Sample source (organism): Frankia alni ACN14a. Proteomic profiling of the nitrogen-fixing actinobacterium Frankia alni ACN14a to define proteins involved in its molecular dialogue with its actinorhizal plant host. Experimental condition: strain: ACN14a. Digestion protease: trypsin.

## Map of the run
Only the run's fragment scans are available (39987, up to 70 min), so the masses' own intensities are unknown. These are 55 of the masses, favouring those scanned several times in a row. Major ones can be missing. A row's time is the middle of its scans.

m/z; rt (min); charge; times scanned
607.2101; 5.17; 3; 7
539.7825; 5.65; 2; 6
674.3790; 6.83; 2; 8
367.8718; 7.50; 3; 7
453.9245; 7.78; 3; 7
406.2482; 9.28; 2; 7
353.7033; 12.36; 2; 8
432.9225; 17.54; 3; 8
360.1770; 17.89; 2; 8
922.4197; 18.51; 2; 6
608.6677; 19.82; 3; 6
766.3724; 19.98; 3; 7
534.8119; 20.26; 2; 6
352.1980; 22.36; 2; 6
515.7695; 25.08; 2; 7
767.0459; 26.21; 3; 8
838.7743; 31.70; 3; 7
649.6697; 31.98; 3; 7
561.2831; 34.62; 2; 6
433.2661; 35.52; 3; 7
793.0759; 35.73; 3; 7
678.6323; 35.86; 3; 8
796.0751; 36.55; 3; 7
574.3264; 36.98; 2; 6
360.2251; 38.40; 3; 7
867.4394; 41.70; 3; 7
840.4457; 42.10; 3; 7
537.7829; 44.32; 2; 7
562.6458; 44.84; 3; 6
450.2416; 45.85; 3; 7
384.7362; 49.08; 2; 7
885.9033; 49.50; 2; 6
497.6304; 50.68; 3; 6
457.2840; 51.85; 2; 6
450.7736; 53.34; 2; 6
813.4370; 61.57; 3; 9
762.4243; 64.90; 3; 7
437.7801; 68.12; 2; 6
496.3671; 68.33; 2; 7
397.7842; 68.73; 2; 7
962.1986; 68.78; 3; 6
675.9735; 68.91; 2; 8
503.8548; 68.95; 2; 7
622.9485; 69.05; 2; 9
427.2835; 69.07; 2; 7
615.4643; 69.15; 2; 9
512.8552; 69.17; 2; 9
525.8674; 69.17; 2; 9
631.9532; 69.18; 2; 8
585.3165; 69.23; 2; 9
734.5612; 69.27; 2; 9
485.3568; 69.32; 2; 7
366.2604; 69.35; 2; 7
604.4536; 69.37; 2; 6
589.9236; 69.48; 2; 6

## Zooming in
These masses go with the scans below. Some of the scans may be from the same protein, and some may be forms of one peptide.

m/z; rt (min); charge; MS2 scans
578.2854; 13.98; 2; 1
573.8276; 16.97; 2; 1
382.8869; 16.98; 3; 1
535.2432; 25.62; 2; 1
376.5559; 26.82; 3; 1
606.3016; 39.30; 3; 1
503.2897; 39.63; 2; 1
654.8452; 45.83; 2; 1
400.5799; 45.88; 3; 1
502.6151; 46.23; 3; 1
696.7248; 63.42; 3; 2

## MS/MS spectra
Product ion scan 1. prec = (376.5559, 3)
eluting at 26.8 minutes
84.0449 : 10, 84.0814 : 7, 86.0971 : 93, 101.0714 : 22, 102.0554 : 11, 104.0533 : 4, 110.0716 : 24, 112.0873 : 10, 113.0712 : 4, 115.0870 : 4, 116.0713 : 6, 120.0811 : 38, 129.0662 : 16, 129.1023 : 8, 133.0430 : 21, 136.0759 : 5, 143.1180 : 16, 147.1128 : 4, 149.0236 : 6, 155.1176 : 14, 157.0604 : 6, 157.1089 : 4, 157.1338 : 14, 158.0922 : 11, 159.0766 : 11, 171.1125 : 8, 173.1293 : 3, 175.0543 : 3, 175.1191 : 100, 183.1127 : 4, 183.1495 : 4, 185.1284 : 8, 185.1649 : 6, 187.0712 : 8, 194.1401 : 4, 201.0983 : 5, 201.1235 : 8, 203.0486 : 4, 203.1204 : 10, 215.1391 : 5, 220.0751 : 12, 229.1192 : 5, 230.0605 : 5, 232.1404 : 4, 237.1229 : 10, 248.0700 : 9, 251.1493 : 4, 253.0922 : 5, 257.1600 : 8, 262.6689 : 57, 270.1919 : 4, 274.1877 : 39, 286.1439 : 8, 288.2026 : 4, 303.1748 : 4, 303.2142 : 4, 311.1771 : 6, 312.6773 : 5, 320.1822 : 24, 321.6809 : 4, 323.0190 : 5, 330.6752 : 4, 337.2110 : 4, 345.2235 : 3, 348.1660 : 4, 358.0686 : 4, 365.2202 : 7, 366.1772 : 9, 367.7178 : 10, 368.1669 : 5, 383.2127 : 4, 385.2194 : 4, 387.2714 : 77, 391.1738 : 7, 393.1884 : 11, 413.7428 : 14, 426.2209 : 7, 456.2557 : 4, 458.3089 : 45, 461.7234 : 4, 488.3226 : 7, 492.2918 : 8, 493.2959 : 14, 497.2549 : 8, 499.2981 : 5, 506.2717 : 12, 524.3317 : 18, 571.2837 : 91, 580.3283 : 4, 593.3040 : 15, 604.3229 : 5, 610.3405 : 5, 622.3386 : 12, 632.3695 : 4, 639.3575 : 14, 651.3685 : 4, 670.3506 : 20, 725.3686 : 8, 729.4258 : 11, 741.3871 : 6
Peak identities: 86.0971 L/I immonium, 112.0873 R-NH3 immonium, 143.1180 VA-CO internal, 157.1089 y1-H2O, 157.1338 AL-CO internal, 158.0922 y1-NH3, 159.0766 DA-CO internal, 171.1125 VA internal, 175.1191 y1, 185.1284 AL internal, 187.0712 DA internal, 194.1401 y3²⁺, 257.1600 y2-NH3, 270.1919 b2, 274.1877 y2, 286.1439 b5²⁺, 385.2194 b3, 387.2714 y3, 456.2557 b4, 458.3089 y4, 571.2837 b5, 670.3506 b6, 741.3871 b7
Best candidate: IRDADVALVR
Confidence: 0.99

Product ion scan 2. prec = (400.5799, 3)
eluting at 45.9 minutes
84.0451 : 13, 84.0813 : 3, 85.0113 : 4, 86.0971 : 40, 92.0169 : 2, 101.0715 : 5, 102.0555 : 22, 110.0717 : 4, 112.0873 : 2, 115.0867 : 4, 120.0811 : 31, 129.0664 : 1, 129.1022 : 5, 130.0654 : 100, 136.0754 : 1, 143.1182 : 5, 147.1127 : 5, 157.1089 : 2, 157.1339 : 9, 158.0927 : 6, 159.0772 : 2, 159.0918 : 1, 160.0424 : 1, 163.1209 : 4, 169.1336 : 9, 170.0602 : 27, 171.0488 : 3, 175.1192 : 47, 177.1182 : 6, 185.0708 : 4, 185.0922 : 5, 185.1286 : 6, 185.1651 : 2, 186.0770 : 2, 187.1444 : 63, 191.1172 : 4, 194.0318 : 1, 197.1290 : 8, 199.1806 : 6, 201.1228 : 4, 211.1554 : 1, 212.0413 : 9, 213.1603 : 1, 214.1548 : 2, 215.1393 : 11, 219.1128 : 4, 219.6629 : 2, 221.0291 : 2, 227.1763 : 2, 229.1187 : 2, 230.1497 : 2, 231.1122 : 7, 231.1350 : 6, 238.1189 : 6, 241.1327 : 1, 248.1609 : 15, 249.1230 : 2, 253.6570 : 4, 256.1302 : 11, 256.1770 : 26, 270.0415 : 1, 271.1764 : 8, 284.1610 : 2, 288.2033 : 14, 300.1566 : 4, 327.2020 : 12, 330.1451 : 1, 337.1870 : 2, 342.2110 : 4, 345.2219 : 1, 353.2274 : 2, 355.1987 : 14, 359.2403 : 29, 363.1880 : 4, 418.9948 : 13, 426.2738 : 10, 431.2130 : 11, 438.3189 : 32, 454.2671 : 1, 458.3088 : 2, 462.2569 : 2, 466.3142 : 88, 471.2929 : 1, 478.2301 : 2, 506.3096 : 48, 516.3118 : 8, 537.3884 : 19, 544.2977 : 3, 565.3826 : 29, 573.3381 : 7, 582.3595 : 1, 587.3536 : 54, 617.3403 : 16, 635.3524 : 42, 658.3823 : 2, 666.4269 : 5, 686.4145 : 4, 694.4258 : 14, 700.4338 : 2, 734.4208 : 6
Peak identities: 84.0451 E-H2O immonium, 86.0971 L/I immonium, 102.0555 E immonium, 112.0873 R-NH3 immonium, 120.0811 b2-NH3²⁺, 157.1089 y1-H2O, 157.1339 AI-CO internal, 158.0927 y1-NH3, 169.1336 VP-CO internal, 175.1192 y1, 177.1182 b3²⁺, 185.1286 AI internal, 185.1651 LV-CO internal, 191.1172 FA-CO internal, 197.1290 VP internal, 201.1228 VE-CO internal, 213.1603 LV internal, 219.1128 FA internal, 229.1187 VE internal, 253.6570 y4²⁺, 256.1770 b2, 271.1764 y2-NH3, 288.2033 y2, 342.2110 y3-NH3, 353.2274 b3, 359.2403 y3, 438.3189 a4, 466.3142 b4, 506.3096 y4, 537.3884 a5, 565.3826 b5, 617.3403 y5-H2O, 635.3524 y5, 666.4269 a6, 694.4258 b6, 734.4208 y6
Best candidate: RVPLVEFAIR
Confidence: 0.99

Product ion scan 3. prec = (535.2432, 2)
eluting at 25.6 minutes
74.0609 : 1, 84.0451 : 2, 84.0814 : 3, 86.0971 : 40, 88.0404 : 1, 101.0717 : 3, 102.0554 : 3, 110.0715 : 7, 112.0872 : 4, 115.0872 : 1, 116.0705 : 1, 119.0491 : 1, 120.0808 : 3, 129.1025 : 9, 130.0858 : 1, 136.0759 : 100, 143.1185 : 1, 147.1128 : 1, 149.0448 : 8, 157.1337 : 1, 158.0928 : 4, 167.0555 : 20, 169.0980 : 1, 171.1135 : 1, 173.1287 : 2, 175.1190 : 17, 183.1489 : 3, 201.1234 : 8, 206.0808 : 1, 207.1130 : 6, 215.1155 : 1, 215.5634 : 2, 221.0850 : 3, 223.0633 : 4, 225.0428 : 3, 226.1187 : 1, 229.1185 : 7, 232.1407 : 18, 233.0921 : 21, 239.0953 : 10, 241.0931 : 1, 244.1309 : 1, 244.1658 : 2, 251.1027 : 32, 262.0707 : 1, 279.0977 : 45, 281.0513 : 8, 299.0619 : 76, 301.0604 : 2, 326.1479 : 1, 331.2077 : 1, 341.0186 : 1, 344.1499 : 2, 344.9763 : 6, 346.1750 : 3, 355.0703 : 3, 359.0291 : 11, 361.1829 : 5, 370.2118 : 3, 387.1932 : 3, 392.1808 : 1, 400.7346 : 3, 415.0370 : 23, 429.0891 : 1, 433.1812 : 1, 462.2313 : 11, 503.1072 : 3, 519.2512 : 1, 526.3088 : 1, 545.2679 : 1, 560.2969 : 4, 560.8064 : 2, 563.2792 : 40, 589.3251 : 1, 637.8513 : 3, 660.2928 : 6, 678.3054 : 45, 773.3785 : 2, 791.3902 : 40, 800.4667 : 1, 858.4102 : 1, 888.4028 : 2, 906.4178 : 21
Peak identities: 74.0609 T immonium, 84.0451 E-H2O immonium, 86.0971 L/I immonium, 88.0404 D immonium, 102.0554 E immonium, 112.0872 R-NH3 immonium, 136.0759 Y immonium, 158.0928 y1-NH3, 175.1190 y1, 201.1234 DL-CO internal, 215.1155 y2-NH3, 229.1185 DL internal, 232.1407 y2, 251.1027 a2, 279.0977 b2, 361.1829 y3, 387.1932 y7-H2O²⁺, 392.1808 b3, 462.2313 y4, 545.2679 y5-H2O, 563.2792 y5, 660.2928 y6-H2O, 678.3054 y6, 773.3785 y7-H2O, 791.3902 y7, 888.4028 y8-H2O, 906.4178 y8
Best candidate: YDLDTTEGR
Confidence: 0.99

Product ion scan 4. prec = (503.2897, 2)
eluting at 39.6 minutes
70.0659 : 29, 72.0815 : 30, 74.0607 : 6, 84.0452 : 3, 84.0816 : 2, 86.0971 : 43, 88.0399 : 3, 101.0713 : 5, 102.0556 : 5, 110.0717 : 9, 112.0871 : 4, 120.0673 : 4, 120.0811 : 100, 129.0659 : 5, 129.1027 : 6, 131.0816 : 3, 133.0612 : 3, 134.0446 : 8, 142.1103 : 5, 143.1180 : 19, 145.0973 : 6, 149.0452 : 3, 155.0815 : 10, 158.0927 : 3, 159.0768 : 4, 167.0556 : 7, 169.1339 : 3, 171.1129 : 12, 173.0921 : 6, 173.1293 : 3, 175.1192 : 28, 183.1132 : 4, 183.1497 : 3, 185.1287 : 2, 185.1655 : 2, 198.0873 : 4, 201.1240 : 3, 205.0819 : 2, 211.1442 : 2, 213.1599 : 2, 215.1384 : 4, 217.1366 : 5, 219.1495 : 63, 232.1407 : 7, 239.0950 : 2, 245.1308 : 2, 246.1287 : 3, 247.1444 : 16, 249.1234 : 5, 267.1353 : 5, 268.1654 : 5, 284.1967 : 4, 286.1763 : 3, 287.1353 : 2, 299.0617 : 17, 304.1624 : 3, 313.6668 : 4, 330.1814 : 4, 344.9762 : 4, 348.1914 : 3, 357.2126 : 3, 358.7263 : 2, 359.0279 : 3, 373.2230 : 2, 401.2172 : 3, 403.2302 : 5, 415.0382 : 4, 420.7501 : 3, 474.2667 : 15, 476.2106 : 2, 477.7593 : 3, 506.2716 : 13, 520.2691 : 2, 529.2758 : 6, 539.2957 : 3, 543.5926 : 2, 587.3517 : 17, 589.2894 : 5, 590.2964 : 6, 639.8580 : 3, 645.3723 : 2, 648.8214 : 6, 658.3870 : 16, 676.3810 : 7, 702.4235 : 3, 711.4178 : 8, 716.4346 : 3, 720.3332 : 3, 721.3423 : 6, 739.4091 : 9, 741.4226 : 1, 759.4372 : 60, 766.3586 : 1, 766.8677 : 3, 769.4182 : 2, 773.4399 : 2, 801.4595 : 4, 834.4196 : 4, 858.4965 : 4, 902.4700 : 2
Peak identities: 72.0815 V immonium, 74.0607 T immonium, 84.0452 E-H2O immonium, 86.0971 L/I immonium, 102.0556 E immonium, 112.0871 R-NH3 immonium, 120.0811 F immonium, 143.1180 AV-CO internal, 145.0973 TA-CO internal, 155.0815 TA-H2O internal, 158.0927 y1-NH3, 171.1129 AV internal, 173.0921 TA internal, 173.1293 VT-CO internal, 175.1192 y1, 183.1132 VT-H2O internal, 185.1287 AL internal, 201.1240 VT internal, 219.1495 a2, 247.1444 b2, 268.1654 TAL-H2O internal, 284.1967 LAV internal, 286.1763 TAL internal, 287.1353 y2-NH3, 304.1624 y2, 330.1814 b3-H2O, 348.1914 b3, 357.2126 TALA internal, 401.2172 b4-H2O, 403.2302 y3, 420.7501 y8-H2O²⁺, 474.2667 y4, 587.3517 y5, 658.3870 y6, 702.4235 b7, 741.4226 y7-H2O, 759.4372 y7, 858.4965 y8
Best candidate: FVTALAVER
Confidence: 0.99

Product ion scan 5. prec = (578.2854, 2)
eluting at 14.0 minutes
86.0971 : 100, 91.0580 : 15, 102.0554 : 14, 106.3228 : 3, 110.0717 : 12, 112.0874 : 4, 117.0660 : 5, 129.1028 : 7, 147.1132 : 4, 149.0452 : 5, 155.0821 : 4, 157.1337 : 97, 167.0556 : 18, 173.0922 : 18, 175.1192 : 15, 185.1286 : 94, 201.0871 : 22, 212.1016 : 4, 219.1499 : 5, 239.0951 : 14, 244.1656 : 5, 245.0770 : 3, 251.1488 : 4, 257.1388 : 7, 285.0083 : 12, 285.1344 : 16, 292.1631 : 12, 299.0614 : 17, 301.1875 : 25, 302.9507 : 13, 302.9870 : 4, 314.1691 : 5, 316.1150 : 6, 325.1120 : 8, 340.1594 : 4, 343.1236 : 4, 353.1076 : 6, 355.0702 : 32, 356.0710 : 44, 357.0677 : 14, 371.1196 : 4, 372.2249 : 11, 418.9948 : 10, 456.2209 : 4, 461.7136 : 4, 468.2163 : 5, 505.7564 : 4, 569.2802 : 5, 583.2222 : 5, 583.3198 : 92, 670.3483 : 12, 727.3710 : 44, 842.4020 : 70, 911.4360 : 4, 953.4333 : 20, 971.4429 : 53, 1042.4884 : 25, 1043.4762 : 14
Peak identities: 86.0971 L/I immonium, 102.0554 E immonium, 129.1028 y1-H2O, 147.1132 y1, 155.0821 GP internal, 157.1337 a2, 173.0922 AE-CO internal, 185.1286 b2, 201.0871 AE internal, 212.1016 PN internal, 244.1656 y2, 245.0770 ED internal, 292.1631 y6²⁺, 301.1875 y3, 314.1691 b3, 316.1150 AED internal, 340.1594 PNAG internal, 372.2249 y4, 569.2802 precursor-H2O²⁺, 583.3198 y6, 670.3483 y7, 727.3710 y8, 842.4020 y9, 953.4333 y10-H2O, 971.4429 y10, 1042.4884 y11
Best candidate: LAEDGSPNAGPK
Confidence: 0.99

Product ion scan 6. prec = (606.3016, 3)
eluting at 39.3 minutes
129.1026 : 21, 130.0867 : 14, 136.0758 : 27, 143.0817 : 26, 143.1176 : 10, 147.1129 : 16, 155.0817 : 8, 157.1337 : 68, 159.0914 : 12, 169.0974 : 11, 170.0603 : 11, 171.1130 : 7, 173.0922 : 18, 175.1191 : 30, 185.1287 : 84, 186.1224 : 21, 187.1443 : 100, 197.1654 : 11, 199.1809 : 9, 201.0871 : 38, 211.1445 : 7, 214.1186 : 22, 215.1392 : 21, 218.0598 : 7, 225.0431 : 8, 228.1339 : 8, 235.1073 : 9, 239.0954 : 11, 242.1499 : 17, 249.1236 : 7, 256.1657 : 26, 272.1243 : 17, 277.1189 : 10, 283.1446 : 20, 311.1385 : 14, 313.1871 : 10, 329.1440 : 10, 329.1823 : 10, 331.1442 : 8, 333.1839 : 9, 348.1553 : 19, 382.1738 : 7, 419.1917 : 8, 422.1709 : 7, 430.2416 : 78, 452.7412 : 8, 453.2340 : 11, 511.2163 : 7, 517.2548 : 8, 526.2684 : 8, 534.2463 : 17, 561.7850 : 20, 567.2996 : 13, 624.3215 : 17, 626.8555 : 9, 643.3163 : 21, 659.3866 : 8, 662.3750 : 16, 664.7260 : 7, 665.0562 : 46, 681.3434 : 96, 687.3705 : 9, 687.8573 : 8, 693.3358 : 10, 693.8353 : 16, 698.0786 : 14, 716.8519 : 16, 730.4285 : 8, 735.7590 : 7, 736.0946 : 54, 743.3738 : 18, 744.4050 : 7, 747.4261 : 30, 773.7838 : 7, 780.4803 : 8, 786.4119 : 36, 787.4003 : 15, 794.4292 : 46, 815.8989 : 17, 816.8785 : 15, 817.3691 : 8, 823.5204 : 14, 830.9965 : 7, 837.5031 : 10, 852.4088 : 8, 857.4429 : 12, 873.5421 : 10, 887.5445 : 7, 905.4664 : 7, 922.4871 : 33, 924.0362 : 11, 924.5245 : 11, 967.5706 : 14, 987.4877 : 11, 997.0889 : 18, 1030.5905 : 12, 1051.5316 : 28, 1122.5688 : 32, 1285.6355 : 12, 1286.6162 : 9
Peak identities: 136.0758 Y immonium, 157.1337 a2, 175.1191 y1, 185.1287 b2, 228.1339 LGG internal, 256.1657 b3, 272.1243 AAE internal, 329.1440 AEQ internal, 348.1553 AEF internal, 382.1738 FYA internal, 419.1917 AAEF internal, 430.2416 y4, 452.7412 y9-H2O²⁺, 453.2340 y9-NH3²⁺, 511.2163 AEFY internal, 526.2684 y10²⁺, 561.7850 y11²⁺, 567.2996 y5, 624.3215 y6, 643.3163 y12²⁺, 681.3434 y7, 716.8519 y13²⁺, 794.4292 y8, 852.4088 y16²⁺, 905.4664 y9-NH3, 922.4871 y9, 1051.5316 y10, 1122.5688 y11, 1285.6355 y12
Best candidate: IAAEFYAEQLGGHPSAR
Confidence: 0.99

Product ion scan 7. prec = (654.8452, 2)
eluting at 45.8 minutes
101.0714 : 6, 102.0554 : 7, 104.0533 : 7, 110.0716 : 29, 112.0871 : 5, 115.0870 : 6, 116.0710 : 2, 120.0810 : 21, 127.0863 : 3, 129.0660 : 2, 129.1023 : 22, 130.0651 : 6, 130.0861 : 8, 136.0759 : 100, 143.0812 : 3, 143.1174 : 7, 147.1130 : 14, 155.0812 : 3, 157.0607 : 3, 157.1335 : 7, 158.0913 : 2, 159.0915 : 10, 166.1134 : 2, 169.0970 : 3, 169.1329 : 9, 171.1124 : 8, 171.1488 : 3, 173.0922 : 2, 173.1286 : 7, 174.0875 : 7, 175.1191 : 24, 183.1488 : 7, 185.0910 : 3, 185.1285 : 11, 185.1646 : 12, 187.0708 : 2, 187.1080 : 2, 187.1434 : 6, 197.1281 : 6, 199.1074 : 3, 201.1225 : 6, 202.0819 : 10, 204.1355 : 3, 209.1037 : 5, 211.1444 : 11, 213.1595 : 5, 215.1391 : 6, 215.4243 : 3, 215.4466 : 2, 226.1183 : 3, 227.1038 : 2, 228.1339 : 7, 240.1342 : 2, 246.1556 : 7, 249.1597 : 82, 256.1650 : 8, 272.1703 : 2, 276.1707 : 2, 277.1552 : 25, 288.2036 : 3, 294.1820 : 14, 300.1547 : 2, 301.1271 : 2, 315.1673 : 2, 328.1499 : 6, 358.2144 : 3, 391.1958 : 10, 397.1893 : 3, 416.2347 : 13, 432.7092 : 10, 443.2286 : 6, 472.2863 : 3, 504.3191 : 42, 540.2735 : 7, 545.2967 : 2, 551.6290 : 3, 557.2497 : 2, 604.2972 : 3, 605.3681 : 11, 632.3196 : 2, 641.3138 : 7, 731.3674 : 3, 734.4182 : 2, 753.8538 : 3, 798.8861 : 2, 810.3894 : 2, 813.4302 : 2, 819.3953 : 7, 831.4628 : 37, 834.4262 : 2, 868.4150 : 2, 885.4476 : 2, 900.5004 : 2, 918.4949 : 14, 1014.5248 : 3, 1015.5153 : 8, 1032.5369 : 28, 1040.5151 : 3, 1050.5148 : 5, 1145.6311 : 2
Peak identities: 102.0554 E immonium, 120.0810 F immonium, 129.1023 y1-H2O, 130.0861 y1-NH3, 136.0759 Y immonium, 147.1130 y1, 171.1124 TP-CO internal, 174.0875 NS-CO internal, 183.1488 PL-CO internal, 185.0910 SP internal, 199.1074 TP internal, 202.0819 NS internal, 211.1444 PL internal, 227.1038 PE internal, 228.1339 LN internal, 249.1597 a2, 276.1707 y2-H2O, 277.1552 b2, 294.1820 y2, 315.1673 LNS internal, 328.1499 PET internal, 358.2144 PLF internal, 391.1958 b3, 416.2347 y7²⁺, 504.3191 y4, 605.3681 y5, 831.4628 y7, 918.4949 y8, 1014.5248 y9-H2O, 1015.5153 b9, 1032.5369 y9, 1145.6311 y10
Best candidate: YLNSPETPLFK
Confidence: 0.99

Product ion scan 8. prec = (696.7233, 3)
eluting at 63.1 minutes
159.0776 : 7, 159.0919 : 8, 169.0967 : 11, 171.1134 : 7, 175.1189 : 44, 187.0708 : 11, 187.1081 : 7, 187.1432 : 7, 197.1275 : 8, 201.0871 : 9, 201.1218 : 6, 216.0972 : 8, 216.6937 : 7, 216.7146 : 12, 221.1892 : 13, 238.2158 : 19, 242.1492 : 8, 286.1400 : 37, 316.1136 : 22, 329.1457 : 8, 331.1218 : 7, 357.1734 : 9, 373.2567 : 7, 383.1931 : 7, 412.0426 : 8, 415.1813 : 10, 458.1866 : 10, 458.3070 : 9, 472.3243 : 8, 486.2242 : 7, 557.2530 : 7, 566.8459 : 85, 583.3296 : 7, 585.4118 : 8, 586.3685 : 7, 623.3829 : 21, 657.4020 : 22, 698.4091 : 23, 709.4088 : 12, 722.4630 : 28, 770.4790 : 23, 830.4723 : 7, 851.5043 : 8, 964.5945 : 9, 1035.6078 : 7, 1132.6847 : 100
Peak identities: none
Best candidate: not identified

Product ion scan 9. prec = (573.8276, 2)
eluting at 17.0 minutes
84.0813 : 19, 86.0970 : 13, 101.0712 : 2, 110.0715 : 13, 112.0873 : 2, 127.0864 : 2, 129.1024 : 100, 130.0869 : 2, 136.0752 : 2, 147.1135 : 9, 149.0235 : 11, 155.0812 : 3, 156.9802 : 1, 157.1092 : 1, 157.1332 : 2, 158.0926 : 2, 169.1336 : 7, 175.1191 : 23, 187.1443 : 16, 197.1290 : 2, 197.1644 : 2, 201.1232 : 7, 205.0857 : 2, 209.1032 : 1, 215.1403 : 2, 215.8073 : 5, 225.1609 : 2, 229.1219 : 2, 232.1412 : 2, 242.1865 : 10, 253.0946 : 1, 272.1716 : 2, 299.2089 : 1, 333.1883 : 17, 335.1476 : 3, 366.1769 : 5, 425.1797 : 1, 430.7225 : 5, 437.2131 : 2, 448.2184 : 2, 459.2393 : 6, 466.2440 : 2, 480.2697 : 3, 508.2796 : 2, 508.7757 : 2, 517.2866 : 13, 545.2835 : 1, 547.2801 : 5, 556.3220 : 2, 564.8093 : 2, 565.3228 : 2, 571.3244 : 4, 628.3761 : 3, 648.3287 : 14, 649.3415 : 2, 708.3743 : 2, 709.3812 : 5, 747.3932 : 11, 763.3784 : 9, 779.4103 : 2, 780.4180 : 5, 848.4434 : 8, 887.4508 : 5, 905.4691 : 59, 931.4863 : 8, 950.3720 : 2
Peak identities: 84.0813 K-NH3 immonium, 86.0970 L/I immonium, 112.0873 R-NH3 immonium, 157.1092 y1-H2O, 158.0926 y1-NH3, 175.1191 y1, 225.1609 b2-NH3, 232.1412 y2, 242.1865 b2, 299.2089 b3, 333.1883 y3, 448.2184 y4, 508.2796 y10-H2O²⁺, 508.7757 y10-NH3²⁺, 517.2866 y10²⁺, 547.2801 y5, 565.3228 precursor-NH3²⁺, 648.3287 y6, 747.3932 y7, 848.4434 y8, 887.4508 y9-H2O, 905.4691 y9
Best candidate: LKGTVTVDTGR
Confidence: 0.99
Looks chimeric with: DLHAHPELGR [z=2] - 366.1769 b3, 437.2131 b4, 571.3244 y5, 708.3743 y6

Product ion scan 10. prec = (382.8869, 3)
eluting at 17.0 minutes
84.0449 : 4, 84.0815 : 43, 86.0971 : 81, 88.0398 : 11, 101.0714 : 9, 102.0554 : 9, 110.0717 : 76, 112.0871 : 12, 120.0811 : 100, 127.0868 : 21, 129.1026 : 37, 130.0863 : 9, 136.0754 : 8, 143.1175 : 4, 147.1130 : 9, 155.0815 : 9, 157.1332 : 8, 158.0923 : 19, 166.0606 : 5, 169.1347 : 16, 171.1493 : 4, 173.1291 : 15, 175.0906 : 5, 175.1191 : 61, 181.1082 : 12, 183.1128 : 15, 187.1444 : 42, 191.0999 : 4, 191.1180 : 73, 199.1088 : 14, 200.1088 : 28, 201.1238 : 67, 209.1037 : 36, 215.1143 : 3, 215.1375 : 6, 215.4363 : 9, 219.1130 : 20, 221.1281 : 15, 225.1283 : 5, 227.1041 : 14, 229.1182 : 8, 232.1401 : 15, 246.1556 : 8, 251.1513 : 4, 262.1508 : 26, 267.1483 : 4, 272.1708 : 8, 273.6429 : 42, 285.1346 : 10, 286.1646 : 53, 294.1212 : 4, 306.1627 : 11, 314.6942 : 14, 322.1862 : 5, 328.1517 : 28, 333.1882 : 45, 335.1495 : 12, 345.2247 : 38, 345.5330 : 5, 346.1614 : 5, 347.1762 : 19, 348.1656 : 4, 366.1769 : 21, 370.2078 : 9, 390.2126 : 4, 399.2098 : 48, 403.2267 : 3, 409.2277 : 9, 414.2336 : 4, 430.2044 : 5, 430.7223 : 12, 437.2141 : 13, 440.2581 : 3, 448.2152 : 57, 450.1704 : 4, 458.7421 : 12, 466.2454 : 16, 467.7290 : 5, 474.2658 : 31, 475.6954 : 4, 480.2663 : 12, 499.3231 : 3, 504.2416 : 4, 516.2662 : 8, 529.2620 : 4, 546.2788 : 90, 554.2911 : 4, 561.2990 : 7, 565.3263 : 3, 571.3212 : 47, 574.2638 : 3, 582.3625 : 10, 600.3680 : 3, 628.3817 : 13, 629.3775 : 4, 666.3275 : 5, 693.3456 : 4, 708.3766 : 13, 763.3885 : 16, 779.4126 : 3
The same neutral mass as scan 9, in a different charge state and at about the same time. The peaks in common include scan 9's y1, y2, y3 and y4.
Peak identities: 84.0815 K-NH3 immonium, 86.0971 L/I immonium, 88.0398 D immonium, 112.0871 R-NH3 immonium, 158.0923 y1-NH3, 175.1191 y1, 215.1143 y2-NH3, 232.1401 y2, 333.1882 y3, 430.2044 y4-H2O, 448.2152 y4, 499.3231 b5, 582.3625 b6-H2O, 600.3680 b6
Best candidate: LKGTVTVDTGR
Confidence: 0.99
Looks chimeric with: DLHAHPELGR [z=3] - 229.1182 b2, 345.2247 y3, 366.1769 b3, 437.2141 b4, 474.2658 y4, 571.3212 y5, 708.3766 y6, 779.4126 y7

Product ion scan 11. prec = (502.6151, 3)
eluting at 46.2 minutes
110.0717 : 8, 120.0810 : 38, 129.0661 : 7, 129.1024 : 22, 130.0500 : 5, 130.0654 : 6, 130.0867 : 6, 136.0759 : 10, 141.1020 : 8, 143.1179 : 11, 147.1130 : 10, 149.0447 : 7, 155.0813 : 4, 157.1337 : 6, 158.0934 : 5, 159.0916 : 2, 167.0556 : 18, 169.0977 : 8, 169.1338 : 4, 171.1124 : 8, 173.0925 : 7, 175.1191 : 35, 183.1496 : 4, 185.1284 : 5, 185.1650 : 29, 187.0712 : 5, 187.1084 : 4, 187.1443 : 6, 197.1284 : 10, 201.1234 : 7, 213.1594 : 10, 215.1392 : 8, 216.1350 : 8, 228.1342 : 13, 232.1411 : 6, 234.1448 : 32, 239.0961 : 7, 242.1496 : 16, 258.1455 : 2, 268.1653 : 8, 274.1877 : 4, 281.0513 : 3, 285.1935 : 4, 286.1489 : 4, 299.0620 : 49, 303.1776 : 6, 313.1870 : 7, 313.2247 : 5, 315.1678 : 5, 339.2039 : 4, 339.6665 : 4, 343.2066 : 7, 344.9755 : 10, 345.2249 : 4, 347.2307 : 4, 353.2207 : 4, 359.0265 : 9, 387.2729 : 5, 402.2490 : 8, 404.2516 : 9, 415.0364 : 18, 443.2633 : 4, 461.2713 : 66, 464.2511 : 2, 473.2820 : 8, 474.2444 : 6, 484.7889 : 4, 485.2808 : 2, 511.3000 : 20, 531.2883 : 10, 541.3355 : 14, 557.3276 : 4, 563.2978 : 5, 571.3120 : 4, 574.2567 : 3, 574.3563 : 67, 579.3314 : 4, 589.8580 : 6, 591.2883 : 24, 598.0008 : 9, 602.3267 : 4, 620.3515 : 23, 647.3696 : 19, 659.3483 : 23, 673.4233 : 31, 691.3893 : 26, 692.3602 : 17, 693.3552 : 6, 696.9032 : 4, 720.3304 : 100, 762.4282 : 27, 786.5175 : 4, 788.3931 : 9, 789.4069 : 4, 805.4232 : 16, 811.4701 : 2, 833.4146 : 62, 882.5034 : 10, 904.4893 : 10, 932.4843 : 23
Peak identities: 120.0810 F immonium, 129.1024 y1-H2O, 130.0867 y1-NH3, 147.1130 y1, 216.1350 y2-H2O, 228.1342 LGG internal, 234.1448 y2, 258.1455 GLS internal, 315.1678 GGLS internal, 347.2307 y3, 404.2516 y4, 443.2633 y5-H2O, 461.2713 y5, 557.3276 y6-NH3, 563.2978 a5, 574.2567 b5-NH3, 574.3563 y6, 591.2883 b5, 673.4233 y7, 720.3304 b6, 805.4232 a7, 833.4146 b7, 904.4893 a8, 932.4843 b8
Best candidate: RFTGEELVLGGLSK
Confidence: 0.99
Looks chimeric with: AGLAAFQLGR [z=2] - 129.0661 b2, 175.1191 y1, 232.1411 y2, 242.1496 b3, 313.1870 b4, 345.2249 y3, 473.2820 y4, 620.3515 y5, 659.3483 b7, 691.3893 y6, 762.4282 y7

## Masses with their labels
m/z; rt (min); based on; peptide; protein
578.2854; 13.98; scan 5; LAEDGSPNAGPK; dnaG
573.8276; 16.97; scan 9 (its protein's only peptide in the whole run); LKGTVTVDTGR; CobW C-terminal domain-containing protein (Q0RU00) (rests on one peptide)
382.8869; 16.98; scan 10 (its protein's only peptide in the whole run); LKGTVTVDTGR; CobW C-terminal domain-containing protein (Q0RU00) (rests on one peptide)
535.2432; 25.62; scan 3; YDLDTTEGR; dnaG
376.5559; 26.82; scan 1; IRDADVALVR; dnaG
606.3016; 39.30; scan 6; IAAEFYAEQLGGHPSAR; dnaG
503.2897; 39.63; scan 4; FVTALAVER; dnaG
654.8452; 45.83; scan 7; YLNSPETPLFK; dnaG
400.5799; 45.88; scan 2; RVPLVEFAIR; dnaG
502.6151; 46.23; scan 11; RFTGEELVLGGLSK; dnaG
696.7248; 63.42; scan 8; unlabelled; -

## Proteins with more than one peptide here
- Scans 1, 2, 3, 4, 5, 6, 7 and 11: 8 peptides of DNA primase (dnaG, Q0RP59). These scans cover residues 79-88, 197-213, 252-265, 299-321, 450-459, 465-473 and 623-631 of its 703 residues.